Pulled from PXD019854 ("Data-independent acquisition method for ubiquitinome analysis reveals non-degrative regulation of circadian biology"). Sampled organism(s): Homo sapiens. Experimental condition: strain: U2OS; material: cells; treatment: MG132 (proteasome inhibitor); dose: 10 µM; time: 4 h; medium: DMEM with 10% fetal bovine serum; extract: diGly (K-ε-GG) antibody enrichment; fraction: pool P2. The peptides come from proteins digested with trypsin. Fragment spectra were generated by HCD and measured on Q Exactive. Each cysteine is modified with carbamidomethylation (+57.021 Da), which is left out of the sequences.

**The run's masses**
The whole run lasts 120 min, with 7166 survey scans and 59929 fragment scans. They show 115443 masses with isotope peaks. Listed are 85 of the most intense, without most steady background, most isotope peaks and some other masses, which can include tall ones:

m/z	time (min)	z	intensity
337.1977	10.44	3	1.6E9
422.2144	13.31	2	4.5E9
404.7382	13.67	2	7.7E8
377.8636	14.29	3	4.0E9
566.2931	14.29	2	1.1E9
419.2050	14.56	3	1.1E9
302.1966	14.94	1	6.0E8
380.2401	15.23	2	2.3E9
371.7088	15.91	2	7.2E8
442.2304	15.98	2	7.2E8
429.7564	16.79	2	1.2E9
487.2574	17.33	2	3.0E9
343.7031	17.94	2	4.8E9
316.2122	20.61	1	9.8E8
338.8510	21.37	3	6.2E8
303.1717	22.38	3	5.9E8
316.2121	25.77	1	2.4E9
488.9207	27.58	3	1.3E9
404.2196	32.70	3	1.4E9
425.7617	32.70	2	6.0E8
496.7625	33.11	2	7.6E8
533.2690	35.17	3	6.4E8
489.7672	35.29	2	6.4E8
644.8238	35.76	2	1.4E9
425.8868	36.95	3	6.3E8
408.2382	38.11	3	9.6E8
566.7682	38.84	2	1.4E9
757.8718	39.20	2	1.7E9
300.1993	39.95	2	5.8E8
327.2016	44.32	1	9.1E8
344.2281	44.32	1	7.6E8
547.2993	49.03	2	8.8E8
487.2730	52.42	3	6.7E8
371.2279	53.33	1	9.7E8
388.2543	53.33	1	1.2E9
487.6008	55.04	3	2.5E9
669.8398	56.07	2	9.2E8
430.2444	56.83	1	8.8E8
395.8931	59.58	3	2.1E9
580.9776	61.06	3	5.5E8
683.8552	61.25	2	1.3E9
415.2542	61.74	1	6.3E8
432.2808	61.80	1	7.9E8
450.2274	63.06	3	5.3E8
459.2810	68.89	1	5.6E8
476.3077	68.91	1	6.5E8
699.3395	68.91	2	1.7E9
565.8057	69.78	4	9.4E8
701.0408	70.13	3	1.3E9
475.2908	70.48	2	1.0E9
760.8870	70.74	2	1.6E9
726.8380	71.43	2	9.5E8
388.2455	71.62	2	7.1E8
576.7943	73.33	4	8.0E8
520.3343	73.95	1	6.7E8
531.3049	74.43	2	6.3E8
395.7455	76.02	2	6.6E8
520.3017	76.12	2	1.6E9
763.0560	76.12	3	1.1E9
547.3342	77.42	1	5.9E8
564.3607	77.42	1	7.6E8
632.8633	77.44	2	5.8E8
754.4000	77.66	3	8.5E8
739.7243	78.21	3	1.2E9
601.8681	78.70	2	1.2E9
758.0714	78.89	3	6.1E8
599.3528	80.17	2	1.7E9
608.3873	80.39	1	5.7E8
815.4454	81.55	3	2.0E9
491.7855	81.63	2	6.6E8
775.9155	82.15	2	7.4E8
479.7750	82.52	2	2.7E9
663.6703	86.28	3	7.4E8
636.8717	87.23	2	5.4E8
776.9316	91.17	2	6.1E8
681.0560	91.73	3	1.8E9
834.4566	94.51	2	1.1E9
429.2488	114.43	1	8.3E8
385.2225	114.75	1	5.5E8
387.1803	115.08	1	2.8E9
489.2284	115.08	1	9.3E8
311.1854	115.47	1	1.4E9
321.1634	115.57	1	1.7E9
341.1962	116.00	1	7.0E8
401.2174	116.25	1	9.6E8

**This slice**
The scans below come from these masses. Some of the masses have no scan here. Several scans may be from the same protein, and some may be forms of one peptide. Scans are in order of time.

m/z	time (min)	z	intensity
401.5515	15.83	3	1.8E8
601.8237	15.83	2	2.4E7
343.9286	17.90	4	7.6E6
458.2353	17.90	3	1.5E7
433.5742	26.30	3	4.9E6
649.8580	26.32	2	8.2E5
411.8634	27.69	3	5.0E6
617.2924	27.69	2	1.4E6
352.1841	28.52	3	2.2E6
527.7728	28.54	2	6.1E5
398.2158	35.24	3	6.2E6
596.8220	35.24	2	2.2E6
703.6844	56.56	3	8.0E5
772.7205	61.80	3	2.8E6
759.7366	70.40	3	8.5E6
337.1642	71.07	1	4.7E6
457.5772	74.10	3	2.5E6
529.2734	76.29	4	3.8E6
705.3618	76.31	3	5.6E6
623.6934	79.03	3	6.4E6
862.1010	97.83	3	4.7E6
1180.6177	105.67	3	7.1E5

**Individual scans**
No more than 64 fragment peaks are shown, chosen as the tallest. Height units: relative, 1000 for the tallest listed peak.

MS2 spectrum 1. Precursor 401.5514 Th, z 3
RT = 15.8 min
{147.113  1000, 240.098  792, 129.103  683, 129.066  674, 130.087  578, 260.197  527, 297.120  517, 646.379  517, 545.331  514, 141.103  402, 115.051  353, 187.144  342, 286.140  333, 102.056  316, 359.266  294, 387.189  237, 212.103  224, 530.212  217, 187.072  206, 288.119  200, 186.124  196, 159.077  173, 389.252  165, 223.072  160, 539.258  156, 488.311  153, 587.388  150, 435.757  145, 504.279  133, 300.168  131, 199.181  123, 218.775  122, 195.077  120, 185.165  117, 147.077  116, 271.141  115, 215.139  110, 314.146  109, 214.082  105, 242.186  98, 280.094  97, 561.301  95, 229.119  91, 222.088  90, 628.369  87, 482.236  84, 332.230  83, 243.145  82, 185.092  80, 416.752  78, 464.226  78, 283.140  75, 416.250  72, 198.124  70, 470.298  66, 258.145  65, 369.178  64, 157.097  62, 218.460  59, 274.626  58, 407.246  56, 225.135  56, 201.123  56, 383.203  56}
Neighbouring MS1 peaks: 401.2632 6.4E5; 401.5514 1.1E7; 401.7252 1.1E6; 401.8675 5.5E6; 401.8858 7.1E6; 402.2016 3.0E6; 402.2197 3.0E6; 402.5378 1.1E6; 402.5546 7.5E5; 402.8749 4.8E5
Best candidate: EQGK[GG]TGEVIK
Estimated confidence: 99%
What each peak is:
mz,ion
102.056,a1
129.103,y1-H2O
130.087,y1-NH3
147.113,y1
159.077,TG internal
187.072,GE internal
201.123,EV-CO internal
229.119,EV internal
240.098,b2-H2O
242.186,y2-H2O
260.197,y2
286.140,GEV internal
288.119,TGE internal
297.120,b3-H2O
300.168,GK[GG] internal
359.266,y3
387.189,TGEV internal
435.757,y7-H2O++
470.298,y4-H2O
488.311,y4
539.258,b4-H2O
545.331,y5
628.369,y6-H2O
646.379,y6

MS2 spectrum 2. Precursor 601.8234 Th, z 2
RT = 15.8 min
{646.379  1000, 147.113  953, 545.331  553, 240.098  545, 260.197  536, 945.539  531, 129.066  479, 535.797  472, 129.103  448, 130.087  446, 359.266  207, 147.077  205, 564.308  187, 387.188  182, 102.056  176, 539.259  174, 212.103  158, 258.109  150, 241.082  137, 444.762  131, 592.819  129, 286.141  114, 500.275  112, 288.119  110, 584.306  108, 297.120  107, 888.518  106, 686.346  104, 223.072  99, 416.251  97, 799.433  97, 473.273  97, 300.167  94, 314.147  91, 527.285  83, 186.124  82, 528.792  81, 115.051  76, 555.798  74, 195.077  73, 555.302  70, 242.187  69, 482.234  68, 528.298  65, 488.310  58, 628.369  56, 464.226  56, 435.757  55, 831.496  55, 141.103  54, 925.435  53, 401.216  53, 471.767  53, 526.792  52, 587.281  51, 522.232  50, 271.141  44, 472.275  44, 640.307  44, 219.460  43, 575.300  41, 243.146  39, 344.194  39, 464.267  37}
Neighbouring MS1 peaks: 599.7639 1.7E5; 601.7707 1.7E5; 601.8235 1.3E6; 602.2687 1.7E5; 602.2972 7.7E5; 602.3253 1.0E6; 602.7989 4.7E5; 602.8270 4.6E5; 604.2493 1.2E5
Same neutral mass as scan 1, in a different charge state and at about the same time. The peaks in common include that scan's y1, y2, y3, y4, y5 and y6.
Best candidate: EQGK[GG]TGEVIK
Estimated confidence: 99%
What each peak is:
mz,ion
102.056,a1
129.103,y1-H2O
130.087,y1-NH3
147.113,y1
240.098,b2-H2O
241.082,b2-NH3
242.187,y2-H2O
258.109,b2
260.197,y2
286.141,GEV internal
288.119,TGE internal
297.120,b3-H2O
300.167,GK[GG] internal
344.194,K[GG]T internal
359.266,y3
387.188,TGEV internal
401.216,GK[GG]T internal
435.757,y7-H2O++
444.762,y7++
464.267,y8-H2O++
473.273,y8++
488.310,y4
528.792,y9-NH3++
539.259,b4-H2O
545.331,y5
592.819,precursor-H2O++
628.369,y6-H2O
640.307,b5-H2O
646.379,y6
888.518,y7
925.435,b8-H2O
945.539,y8

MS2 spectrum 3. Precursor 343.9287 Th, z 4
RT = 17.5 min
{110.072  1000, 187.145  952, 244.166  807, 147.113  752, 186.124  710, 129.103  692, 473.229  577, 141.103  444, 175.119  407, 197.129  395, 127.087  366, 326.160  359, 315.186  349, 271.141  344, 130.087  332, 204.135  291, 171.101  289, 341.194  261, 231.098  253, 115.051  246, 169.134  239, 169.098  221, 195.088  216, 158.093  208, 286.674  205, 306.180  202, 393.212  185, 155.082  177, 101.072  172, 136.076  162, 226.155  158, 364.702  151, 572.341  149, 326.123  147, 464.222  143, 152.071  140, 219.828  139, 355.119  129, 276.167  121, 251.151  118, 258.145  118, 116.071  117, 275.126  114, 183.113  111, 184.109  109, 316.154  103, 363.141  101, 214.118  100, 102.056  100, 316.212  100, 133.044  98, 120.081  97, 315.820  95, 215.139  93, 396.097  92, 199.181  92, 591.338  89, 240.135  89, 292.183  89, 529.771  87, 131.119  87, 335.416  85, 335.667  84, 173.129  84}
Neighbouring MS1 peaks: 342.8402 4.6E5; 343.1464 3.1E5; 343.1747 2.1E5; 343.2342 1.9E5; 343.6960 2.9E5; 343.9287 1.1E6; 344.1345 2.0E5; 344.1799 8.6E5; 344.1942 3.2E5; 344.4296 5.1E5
Best candidate: NVTLCGHLHHGK
Estimated confidence: 99%
What each peak is:
mz,ion
110.072,imm H
129.103,y1-H2O
130.087,y1-NH3
133.044,imm C(cam)
147.113,y1
171.101,y3++
186.124,a2
204.135,y2
214.118,b2
315.820,y8+++
316.154,y8+++ iso1
341.194,y3
355.119,CGH internal
364.702,y6++
393.212,y7++
473.229,y8++
529.771,y9++
591.338,y5

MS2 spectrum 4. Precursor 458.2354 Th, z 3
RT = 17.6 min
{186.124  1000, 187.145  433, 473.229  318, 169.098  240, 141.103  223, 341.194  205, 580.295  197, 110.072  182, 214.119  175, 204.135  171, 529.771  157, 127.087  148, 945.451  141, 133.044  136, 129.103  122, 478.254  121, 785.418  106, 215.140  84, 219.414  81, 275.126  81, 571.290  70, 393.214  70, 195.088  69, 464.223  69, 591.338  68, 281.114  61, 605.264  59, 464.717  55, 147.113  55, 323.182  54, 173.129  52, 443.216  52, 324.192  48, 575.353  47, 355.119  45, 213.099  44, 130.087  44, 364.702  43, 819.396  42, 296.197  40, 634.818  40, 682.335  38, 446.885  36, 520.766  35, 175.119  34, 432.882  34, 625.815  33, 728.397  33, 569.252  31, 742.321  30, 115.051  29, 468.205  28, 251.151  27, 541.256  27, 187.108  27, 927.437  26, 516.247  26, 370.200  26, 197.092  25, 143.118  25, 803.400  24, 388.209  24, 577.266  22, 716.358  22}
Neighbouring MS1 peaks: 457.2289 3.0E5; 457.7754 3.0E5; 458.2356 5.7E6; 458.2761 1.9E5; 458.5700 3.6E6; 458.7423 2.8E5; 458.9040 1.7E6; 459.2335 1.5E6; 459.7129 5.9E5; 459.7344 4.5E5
The same neutral mass as scan 3, in a different charge state and at about the same time. The peaks in common include that scan's y1, y2, y3, y5, y6++, y7++, y8++ and y9++.
Best candidate: NVTLCGHLHHGK
Estimated confidence: 99%
What each peak is:
mz,ion
110.072,imm H
129.103,y1-H2O
130.087,y1-NH3
133.044,imm C(cam)
147.113,y1
186.124,a2
187.108,y2-NH3
187.145,TL-CO internal
195.088,GH internal
197.092,b2-NH3
204.135,y2
214.119,b2
215.140,TL internal
251.151,HL internal
275.126,HH internal
323.182,y3-H2O
341.194,y3
355.119,CGH internal
364.702,y6++
388.209,HLH internal
393.214,y7++
464.717,y8-NH3++
468.205,LCGH internal
473.229,y8++
478.254,y4
529.771,y9++
571.290,y10-H2O++
580.295,y10++
591.338,y5
728.397,y6
785.418,y7
945.451,y8

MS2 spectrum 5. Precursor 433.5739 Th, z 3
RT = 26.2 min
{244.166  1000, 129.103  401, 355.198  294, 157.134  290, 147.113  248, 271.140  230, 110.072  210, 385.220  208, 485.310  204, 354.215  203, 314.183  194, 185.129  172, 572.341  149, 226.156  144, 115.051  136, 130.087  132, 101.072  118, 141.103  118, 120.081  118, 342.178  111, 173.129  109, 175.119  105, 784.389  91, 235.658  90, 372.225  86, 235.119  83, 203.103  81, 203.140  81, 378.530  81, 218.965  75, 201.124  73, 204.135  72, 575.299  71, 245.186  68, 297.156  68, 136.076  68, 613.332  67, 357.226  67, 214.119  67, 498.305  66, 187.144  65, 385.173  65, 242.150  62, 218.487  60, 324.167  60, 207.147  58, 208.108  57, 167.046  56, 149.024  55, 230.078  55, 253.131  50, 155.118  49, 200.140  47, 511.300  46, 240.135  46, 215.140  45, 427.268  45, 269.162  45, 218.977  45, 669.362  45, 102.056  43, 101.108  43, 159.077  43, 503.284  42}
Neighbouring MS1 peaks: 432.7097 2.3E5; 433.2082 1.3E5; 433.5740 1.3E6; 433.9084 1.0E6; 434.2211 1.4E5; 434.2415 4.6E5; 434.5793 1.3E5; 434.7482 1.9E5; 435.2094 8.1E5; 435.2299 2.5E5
Best candidate: AK[GG]ALDNSLQPK
Estimated confidence: 99%
What each peak is:
mz,ion
101.072,imm Q
101.108,imm K
129.103,y1-H2O
130.087,y1-NH3
147.113,y1
226.156,y2-H2O
244.166,y2
297.156,b2-NH3
314.183,b2
354.215,y3-H2O
355.198,y3-NH3
357.226,a3
372.225,y3
385.220,b3
427.268,K[GG]AL internal
485.310,y4
498.305,b4
572.341,y5
613.332,b5
669.362,y6-NH3
784.389,y7-NH3

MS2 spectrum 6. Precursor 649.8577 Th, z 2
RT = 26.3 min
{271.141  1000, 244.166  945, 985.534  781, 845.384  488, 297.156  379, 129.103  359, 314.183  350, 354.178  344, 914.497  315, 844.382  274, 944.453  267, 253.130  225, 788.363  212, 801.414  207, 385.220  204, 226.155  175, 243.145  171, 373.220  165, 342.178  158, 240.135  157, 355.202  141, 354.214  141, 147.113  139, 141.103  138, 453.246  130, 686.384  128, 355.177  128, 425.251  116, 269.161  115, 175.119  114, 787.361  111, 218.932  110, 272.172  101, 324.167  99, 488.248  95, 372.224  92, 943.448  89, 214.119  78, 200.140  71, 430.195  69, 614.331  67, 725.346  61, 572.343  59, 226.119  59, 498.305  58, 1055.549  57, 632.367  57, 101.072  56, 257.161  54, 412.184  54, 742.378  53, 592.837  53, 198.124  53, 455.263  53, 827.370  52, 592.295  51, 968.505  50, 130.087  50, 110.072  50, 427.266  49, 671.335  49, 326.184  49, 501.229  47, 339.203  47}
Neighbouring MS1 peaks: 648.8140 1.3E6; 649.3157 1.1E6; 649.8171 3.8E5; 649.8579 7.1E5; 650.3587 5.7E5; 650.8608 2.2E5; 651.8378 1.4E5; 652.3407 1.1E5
The same neutral mass as scan 5, at another charge and at about the same time. Shared peaks include scan 5's b2, b3, b4, y1, y2, y3 and y5.
Best candidate: AK[GG]ALDNSLQPK
Estimated confidence: 99%
What each peak is:
mz,ion
101.072,imm Q
129.103,y1-H2O
130.087,y1-NH3
147.113,y1
226.155,y2-H2O
244.166,y2
297.156,b2-NH3
314.183,b2
339.203,LQP internal
354.214,y3-H2O
355.202,y3-NH3
372.224,y3
385.220,b3
427.266,K[GG]AL internal
430.195,LDNS internal
498.305,b4
572.343,y5
686.384,y6
801.414,y7
914.497,y8
968.505,y9-NH3
985.534,y9
1055.549,b9

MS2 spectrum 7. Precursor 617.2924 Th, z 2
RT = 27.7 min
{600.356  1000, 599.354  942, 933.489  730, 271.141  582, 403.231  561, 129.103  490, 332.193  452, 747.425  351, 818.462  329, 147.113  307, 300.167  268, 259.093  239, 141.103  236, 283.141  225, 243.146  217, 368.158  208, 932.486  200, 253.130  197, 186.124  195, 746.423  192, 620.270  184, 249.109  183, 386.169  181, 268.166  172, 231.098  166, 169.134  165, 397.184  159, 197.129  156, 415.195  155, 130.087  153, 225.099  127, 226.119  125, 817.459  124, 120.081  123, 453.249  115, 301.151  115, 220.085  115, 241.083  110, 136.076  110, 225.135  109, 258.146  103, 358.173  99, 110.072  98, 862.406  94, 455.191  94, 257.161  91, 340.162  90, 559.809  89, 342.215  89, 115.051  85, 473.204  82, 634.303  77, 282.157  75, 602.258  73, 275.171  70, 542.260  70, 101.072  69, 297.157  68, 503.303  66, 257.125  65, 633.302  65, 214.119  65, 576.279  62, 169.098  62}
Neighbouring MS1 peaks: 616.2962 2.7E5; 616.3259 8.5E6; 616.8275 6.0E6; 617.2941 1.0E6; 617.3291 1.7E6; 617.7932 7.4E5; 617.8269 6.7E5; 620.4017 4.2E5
Best candidate: EEIK[GG]FSHTE
Estimated confidence: 90%
What each peak is:
mz,ion
110.072,imm H
120.081,imm F
231.098,a2
241.083,b2-H2O
249.109,y2
259.093,b2
368.158,y3-H2O
386.169,y3
455.191,y4-H2O
473.204,y4
602.258,y5-H2O
620.270,y5
862.406,y6

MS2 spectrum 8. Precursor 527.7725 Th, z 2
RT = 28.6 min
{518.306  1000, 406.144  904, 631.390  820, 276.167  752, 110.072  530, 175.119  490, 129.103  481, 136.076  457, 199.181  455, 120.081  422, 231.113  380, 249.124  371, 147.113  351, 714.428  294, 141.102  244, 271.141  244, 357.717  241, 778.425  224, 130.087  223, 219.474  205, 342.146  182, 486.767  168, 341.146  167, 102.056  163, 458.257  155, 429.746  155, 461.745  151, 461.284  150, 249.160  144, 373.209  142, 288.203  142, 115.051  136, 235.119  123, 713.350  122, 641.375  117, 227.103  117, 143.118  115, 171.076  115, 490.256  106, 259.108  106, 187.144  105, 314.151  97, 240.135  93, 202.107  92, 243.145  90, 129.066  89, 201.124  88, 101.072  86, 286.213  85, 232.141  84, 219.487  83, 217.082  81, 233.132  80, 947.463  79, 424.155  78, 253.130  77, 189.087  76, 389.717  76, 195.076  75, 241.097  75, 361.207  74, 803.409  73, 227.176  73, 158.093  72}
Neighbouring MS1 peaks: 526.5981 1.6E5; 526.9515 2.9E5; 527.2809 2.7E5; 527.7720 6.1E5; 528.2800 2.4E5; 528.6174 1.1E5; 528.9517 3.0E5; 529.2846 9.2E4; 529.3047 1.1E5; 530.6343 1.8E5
Best candidate: EFM[Oxidation]IK[GG]TR
Estimated confidence: 99%
What each peak is:
mz,ion
102.056,a1
120.081,imm F
158.093,y1-NH3
175.119,y1
249.124,a2
259.108,b2-H2O
276.167,y2
357.717,y5-CH4SO++
389.717,y5++
406.144,b3-H2O
424.155,b3
518.306,y3
631.390,y4
714.428,y5-CH4SO
778.425,y5

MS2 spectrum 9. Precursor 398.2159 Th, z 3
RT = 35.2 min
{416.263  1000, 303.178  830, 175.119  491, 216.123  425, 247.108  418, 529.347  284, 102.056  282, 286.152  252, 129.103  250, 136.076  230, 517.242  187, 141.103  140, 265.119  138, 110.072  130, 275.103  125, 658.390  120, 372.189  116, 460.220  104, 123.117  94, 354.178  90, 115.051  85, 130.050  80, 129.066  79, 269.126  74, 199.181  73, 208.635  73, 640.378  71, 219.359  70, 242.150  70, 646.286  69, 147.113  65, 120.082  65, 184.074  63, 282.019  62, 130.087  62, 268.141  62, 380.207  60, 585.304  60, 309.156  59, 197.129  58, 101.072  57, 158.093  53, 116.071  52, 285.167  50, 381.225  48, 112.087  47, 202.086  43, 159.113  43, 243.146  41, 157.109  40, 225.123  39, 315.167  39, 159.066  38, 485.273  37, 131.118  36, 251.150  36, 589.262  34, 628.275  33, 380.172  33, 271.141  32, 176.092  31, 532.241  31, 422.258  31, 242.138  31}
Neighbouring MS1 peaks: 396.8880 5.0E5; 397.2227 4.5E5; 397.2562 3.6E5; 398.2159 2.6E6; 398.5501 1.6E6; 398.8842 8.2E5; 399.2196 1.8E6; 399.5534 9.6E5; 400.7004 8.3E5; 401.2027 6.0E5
Best candidate: EYK[GG]ELLQR
Estimated confidence: 99%
What each peak is:
mz,ion
101.072,imm Q
102.056,a1
112.087,imm R-NH3
136.076,imm Y
157.109,y1-H2O
158.093,y1-NH3
175.119,y1
208.635,y3++
242.150,LQ internal
265.119,a2
275.103,b2-H2O
285.167,y2-H2O
286.152,y2-NH3
303.178,y2
354.178,K[GG]E-H2O internal
372.189,K[GG]E internal
416.263,y3
485.273,K[GG]EL internal
517.242,b3-H2O
529.347,y4
640.378,y5-H2O
646.286,b4-H2O
658.390,y5

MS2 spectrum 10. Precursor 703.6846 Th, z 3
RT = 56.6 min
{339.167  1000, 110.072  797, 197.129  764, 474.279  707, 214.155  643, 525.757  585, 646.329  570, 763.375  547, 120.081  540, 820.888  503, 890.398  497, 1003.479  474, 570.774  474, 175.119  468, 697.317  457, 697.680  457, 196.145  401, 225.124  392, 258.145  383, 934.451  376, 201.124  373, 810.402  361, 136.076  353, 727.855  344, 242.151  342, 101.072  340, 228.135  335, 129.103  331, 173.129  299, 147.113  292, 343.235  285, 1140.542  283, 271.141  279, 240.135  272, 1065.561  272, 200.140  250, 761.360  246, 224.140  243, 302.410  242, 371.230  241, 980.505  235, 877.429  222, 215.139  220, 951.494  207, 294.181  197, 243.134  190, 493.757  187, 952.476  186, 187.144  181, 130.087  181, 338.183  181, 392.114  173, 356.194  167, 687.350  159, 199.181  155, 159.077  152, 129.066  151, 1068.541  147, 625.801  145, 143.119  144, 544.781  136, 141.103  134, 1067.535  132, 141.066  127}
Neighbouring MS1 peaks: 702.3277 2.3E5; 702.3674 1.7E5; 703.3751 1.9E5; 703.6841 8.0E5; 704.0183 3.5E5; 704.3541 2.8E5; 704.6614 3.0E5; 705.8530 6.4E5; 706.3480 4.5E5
Best candidate: QLNLDASVQHLEDGDGK[GG]R
Estimated confidence: 99%
What each peak is:
mz,ion
101.072,a1
110.072,imm H
141.066,AS-H2O internal
159.077,AS internal
175.119,y1
200.140,LN-CO internal
214.155,a2
215.139,LE-CO internal
224.140,b2-H2O
225.124,b2-NH3
228.135,LN internal
240.135,ASV-H2O internal
242.151,b2
243.134,LE internal
258.145,ASV internal
338.183,b3-H2O
339.167,b3-NH3
356.194,b3
474.279,y3
544.781,b10-H2O++
570.774,y9++
625.801,y10-H2O++
646.329,y5
697.680,precursor-H2O+++
727.855,y12++
761.360,y6
763.375,y13++
820.888,y14++
877.429,y15++
890.398,y7
934.451,y16++
951.494,b9-H2O
952.476,b9-NH3
1003.479,y8
1140.542,y9

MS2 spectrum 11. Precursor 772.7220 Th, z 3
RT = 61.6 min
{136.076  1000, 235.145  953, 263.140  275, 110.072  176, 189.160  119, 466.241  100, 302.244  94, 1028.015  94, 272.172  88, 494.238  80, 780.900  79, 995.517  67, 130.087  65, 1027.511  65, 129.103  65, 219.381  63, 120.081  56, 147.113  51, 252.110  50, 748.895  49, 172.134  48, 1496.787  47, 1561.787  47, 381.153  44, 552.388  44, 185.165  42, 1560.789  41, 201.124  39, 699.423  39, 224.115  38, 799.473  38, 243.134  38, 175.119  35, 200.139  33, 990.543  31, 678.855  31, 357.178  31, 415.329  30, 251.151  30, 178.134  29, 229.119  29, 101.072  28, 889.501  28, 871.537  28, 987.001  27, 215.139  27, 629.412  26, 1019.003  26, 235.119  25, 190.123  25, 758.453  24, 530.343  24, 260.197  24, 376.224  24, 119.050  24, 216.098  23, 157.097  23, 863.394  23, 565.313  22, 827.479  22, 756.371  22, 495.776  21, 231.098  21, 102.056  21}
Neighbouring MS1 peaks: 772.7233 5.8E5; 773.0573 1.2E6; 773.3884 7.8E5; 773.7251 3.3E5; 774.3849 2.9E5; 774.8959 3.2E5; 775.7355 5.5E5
Best candidate: no reliable match

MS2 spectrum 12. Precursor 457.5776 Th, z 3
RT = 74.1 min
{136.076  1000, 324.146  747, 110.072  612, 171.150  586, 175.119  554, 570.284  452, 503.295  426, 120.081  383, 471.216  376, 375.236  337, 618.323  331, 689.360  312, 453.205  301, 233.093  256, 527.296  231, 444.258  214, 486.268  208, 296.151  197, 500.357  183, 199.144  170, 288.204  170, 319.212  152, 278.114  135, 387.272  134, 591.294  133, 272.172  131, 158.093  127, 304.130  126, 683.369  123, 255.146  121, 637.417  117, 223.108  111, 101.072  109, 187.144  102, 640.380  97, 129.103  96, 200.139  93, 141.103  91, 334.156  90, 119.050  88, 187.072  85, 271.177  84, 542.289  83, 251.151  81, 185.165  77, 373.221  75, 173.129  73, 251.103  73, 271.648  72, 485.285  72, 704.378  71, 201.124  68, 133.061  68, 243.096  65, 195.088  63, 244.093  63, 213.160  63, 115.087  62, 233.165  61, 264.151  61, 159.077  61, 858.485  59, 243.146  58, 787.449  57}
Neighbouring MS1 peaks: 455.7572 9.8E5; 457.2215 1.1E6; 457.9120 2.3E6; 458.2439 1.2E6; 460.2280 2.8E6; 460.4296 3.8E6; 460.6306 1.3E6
Best candidate: VVYSAFLM[Oxidation]ATPR
Estimated confidence: 99%
What each peak is:
mz,ion
120.081,imm F
136.076,imm Y
158.093,y1-NH3
171.150,a2
175.119,y1
199.144,b2
255.146,y2-NH3
264.151,y5-CH4SO++
272.172,y2
296.151,y5++
373.221,y3
444.258,y4
527.296,y5-CH4SO
591.294,y5
640.380,y6-CH4SO
704.378,y6
787.449,y7-CH4SO
858.485,y8-CH4SO

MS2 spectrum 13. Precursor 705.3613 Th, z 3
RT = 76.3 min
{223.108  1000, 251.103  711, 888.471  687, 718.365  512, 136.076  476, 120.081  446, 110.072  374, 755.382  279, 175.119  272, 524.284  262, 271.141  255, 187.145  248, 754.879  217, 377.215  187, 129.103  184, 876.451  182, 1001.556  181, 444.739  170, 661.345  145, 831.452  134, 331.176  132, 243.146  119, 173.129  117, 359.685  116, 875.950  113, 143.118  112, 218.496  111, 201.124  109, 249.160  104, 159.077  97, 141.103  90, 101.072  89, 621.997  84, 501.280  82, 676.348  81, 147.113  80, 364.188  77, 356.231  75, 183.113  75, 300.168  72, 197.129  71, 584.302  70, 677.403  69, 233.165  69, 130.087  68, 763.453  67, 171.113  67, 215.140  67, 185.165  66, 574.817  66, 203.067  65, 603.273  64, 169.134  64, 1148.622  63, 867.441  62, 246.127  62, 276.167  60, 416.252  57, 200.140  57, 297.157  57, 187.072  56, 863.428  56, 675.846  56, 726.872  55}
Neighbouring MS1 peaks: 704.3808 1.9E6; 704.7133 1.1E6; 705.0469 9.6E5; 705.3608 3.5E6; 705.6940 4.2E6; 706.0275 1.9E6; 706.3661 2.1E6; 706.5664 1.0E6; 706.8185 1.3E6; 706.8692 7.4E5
Best candidate: SYIK[GG]GTSDFLGLGHFTTR
Estimated confidence: 99%
What each peak is:
mz,ion
110.072,imm H
120.081,imm F
136.076,imm Y
143.118,LG-CO internal
159.077,GT internal
171.113,LG internal
175.119,y1
203.067,SD internal
223.108,a2
251.103,b2
276.167,y2
300.168,K[GG]G internal
331.176,y5++
356.231,IK[GG] internal
359.685,y6++
364.188,b3
377.215,y3
444.739,y8++
501.280,y9++
524.284,y4
574.817,y10++
584.302,y15+++
621.997,y16+++
661.345,y5
675.846,y12++
676.348,y17+++
718.365,y6
754.879,y14++
755.382,y14++ iso1
831.452,y7
867.441,y15-NH3++
875.950,y15++
876.451,y15++ iso1
888.471,y8
1001.556,y9
1148.622,y10

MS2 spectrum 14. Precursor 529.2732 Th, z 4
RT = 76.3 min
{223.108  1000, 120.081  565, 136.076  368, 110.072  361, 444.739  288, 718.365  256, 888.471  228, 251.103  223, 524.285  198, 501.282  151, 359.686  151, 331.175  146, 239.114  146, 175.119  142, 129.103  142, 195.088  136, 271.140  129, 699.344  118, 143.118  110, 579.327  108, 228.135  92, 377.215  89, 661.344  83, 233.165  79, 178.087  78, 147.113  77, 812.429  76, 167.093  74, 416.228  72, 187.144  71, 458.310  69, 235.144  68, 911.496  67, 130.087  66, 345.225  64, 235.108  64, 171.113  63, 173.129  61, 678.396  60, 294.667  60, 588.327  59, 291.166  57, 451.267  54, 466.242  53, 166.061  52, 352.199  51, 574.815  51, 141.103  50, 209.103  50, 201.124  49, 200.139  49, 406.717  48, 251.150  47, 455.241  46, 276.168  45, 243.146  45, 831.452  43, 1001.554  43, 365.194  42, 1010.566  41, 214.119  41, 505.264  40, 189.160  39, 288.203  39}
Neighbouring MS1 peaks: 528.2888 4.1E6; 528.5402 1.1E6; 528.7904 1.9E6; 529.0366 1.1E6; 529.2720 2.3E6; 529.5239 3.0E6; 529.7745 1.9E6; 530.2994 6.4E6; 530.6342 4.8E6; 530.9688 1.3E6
The same neutral mass as scan 13, in a different charge state and at about the same time. The peaks in common include scan 13's y6, y6++, y7, y8, y8++, y9, y9++ and y10++.
Best candidate: SYIK[GG]GTSDFLGLGHFTTR
Estimated confidence: 99%
What each peak is:
mz,ion
110.072,imm H
120.081,imm F
136.076,imm Y
143.118,LG-CO internal
167.093,GH-CO internal
171.113,LG internal
175.119,y1
195.088,GH internal
223.108,a2
228.135,GLG internal
251.103,b2
276.168,y2
331.175,y5++
359.686,y6++
365.194,GLGH internal
377.215,y3
416.228,y7++
444.739,y8++
455.241,LGHF internal
501.282,y9++
524.285,y4
574.815,y10++
661.344,y5
718.365,y6
831.452,y7
888.471,y8
1001.554,y9

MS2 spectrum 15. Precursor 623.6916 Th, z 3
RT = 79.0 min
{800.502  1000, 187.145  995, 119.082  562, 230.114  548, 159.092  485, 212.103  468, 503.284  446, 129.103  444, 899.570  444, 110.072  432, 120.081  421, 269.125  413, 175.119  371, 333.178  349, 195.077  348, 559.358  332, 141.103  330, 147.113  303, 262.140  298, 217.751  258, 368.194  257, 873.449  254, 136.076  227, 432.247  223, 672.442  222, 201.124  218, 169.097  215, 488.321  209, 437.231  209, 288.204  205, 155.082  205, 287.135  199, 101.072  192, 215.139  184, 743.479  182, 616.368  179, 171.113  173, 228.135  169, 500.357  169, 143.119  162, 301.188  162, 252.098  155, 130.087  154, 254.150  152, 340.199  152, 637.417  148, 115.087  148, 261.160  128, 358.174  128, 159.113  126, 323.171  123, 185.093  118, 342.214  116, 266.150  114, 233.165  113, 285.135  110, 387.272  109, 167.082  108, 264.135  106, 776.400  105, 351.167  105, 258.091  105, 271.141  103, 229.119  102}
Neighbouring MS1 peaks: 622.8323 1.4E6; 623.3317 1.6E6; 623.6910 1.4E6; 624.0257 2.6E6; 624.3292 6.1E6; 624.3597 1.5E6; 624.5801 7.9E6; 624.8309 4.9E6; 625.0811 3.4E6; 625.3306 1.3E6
Best candidate: TQGAVEAAK[GG]VGALASLIR
Estimated confidence: 99%
What each peak is:
mz,ion
101.072,imm Q
175.119,y1
212.103,b2-H2O
228.135,GAV internal
230.114,b2
269.125,b3-H2O
287.135,b3
288.204,y2
358.174,b4
488.321,y4
559.358,y5
672.442,y6
743.479,y7
800.502,y8
899.570,y9

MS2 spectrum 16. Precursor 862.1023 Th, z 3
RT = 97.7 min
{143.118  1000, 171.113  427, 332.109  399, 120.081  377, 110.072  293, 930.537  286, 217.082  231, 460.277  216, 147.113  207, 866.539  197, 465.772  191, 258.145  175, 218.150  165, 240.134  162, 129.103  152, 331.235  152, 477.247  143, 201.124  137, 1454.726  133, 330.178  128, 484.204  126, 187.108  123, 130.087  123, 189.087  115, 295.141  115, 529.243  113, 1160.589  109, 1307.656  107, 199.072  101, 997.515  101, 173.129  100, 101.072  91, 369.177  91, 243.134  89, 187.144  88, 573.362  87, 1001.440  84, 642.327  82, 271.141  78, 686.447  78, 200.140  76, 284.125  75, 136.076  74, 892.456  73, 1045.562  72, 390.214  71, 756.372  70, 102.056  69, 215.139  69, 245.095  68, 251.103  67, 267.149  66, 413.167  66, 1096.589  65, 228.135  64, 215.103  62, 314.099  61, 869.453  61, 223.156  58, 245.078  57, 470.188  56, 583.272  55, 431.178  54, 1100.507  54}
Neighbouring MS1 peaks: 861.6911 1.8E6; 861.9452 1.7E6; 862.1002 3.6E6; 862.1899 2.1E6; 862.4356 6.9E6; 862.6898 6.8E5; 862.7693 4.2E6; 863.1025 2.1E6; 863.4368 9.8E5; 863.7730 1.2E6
Best candidate: GLSEDVSISK[GG]FFDDPM[Oxidation]LLELAK
Estimated confidence: 99%
What each peak is:
mz,ion
102.056,imm E
120.081,imm F
129.103,y1-H2O
130.087,y1-NH3
143.118,a2
147.113,y1
171.113,b2
187.108,VS internal
189.087,SE-CO internal
199.072,SE-H2O internal
200.140,y2-H2O
201.124,y2-NH3
215.103,DV internal
215.139,LE-CO internal
217.082,SE internal
218.150,y2
240.134,b3-H2O
243.134,LE internal
245.078,ED internal
245.095,PM[Oxidation] internal
258.145,b3
314.099,SED-H2O internal
330.178,SK[GG] internal
331.235,y3
332.109,SED internal
369.177,b4-H2O
390.214,K[GG]F internal
431.178,SEDV internal
460.277,y4
465.772,y8++
477.247,SK[GG]F internal
484.204,b5-H2O
573.362,y5
583.272,b6-H2O
686.447,y6
866.539,y8-CH4SO
892.456,y14++
930.537,y8
1045.562,y9
1096.589,y10-CH4SO
1160.589,y10
1307.656,y11
1454.726,y12
Another precursor seems to contribute: DYIHINIGALELSANHNILQIVDVCHDVEK/4 at m/z 861.44, with b4 529.243, b5 642.327, b6 756.372, b7 869.453, b9 997.515, y8 1001.440, y9 1100.507

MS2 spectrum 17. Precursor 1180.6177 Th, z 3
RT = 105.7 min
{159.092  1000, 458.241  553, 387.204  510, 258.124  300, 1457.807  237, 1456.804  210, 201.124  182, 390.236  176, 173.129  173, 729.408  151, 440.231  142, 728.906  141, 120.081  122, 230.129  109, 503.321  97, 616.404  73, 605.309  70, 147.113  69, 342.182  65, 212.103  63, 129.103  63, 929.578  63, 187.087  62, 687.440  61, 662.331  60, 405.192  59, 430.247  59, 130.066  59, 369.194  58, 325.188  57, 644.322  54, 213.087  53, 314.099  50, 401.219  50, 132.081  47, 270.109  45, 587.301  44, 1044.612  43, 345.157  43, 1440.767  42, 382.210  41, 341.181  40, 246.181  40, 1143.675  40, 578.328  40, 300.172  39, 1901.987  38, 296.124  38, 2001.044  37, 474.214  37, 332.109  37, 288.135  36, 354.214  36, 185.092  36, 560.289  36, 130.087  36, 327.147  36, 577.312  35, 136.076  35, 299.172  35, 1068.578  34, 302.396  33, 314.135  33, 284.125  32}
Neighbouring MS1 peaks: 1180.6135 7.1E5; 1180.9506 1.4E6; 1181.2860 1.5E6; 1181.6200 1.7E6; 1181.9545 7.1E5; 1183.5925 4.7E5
Best candidate: SIWAFGPDATGPNILVDDTLPSEVDK[GG]ALLGSVK
Estimated confidence: 90%
What each peak is:
mz,ion
120.081,imm F
129.103,y1-H2O
130.087,y1-NH3
147.113,y1
159.092,imm W
173.129,a2
185.092,PS internal
201.124,b2
212.103,PN internal
213.087,PD internal
230.129,WA-CO internal
246.181,y2
258.124,WA internal
270.109,GPD internal
284.125,PDA internal
296.124,PSE-H2O internal
300.172,IW internal
314.099,DDT-H2O internal
314.135,PSE internal
325.188,PNI internal
332.109,DDT internal
369.194,b3-H2O
382.210,GPNI internal
387.204,b3
390.236,y4
405.192,WAF internal
430.247,a4
440.231,b4-H2O
458.241,b4
503.321,y5
577.312,a5
587.301,b5-H2O
605.309,b5
616.404,y6
644.322,b6-H2O
662.331,b6
687.440,y7
728.906,y13++
729.408,y13++ iso1
929.578,y8
1044.612,y9
1143.675,y10
1456.804,y13
1457.807,y13 iso1

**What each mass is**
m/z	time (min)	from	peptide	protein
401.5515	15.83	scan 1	EQGK[GG]TGEVIK	MFSD1
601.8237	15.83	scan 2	EQGK[GG]TGEVIK	MFSD1
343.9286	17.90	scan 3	NVTLCGHLHHGK	EFTUD2
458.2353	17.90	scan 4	NVTLCGHLHHGK	EFTUD2
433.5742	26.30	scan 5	AK[GG]ALDNSLQPK	TSEN54
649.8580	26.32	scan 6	AK[GG]ALDNSLQPK	TSEN54
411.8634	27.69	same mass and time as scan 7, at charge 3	EEIK[GG]FSHTE	MFSD1
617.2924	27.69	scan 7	EEIK[GG]FSHTE	MFSD1
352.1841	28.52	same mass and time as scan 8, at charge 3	EFM[Oxidation]IK[GG]TR	EFTUD2
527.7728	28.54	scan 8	EFM[Oxidation]IK[GG]TR	EFTUD2
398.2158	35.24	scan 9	EYK[GG]ELLQR	TSEN54
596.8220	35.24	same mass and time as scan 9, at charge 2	EYK[GG]ELLQR	TSEN54
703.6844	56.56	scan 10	QLNLDASVQHLEDGDGK[GG]R	TSEN54
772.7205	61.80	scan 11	unknown	-
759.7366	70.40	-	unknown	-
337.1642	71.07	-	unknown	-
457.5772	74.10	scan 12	VVYSAFLM[Oxidation]ATPR	EFTUD2
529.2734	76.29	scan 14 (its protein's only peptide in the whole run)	SYIK[GG]GTSDFLGLGHFTTR	LCTL (rests on one peptide)
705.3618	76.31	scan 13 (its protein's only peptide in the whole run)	SYIK[GG]GTSDFLGLGHFTTR	LCTL (rests on one peptide)
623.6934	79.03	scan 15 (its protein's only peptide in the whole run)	TQGAVEAAK[GG]VGALASLIR	CPQ (rests on one peptide)
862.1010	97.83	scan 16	GLSEDVSISK[GG]FFDDPM[Oxidation]LLELAK	EFTUD2
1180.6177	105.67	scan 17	SIWAFGPDATGPNILVDDTLPSEVDK[GG]ALLGSVK	EFTUD2

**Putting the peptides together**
- Scans 1, 2 and 7: 2 peptides of Lysosomal dipeptide transporter MFSD1 (MFSD1, Q9H3U5). These scans cover residues 246-255 and 457-465 of its 465 residues.
- Scans 3, 4, 8, 12, 16 and 17: 5 peptides of 116 kDa U5 small nuclear ribonucleoprotein component (EFTUD2, Q15029). These scans cover residues 131-142, 731-763, 815-826, 932-938 and 942-963 of its 972 residues.
- Scans 5, 6, 9 and 10: 3 peptides of tRNA-splicing endonuclease subunit Sen54 (TSEN54, Q7Z6J9). These scans cover residues 183-200, 214-224 and 380-387 of its 526 residues.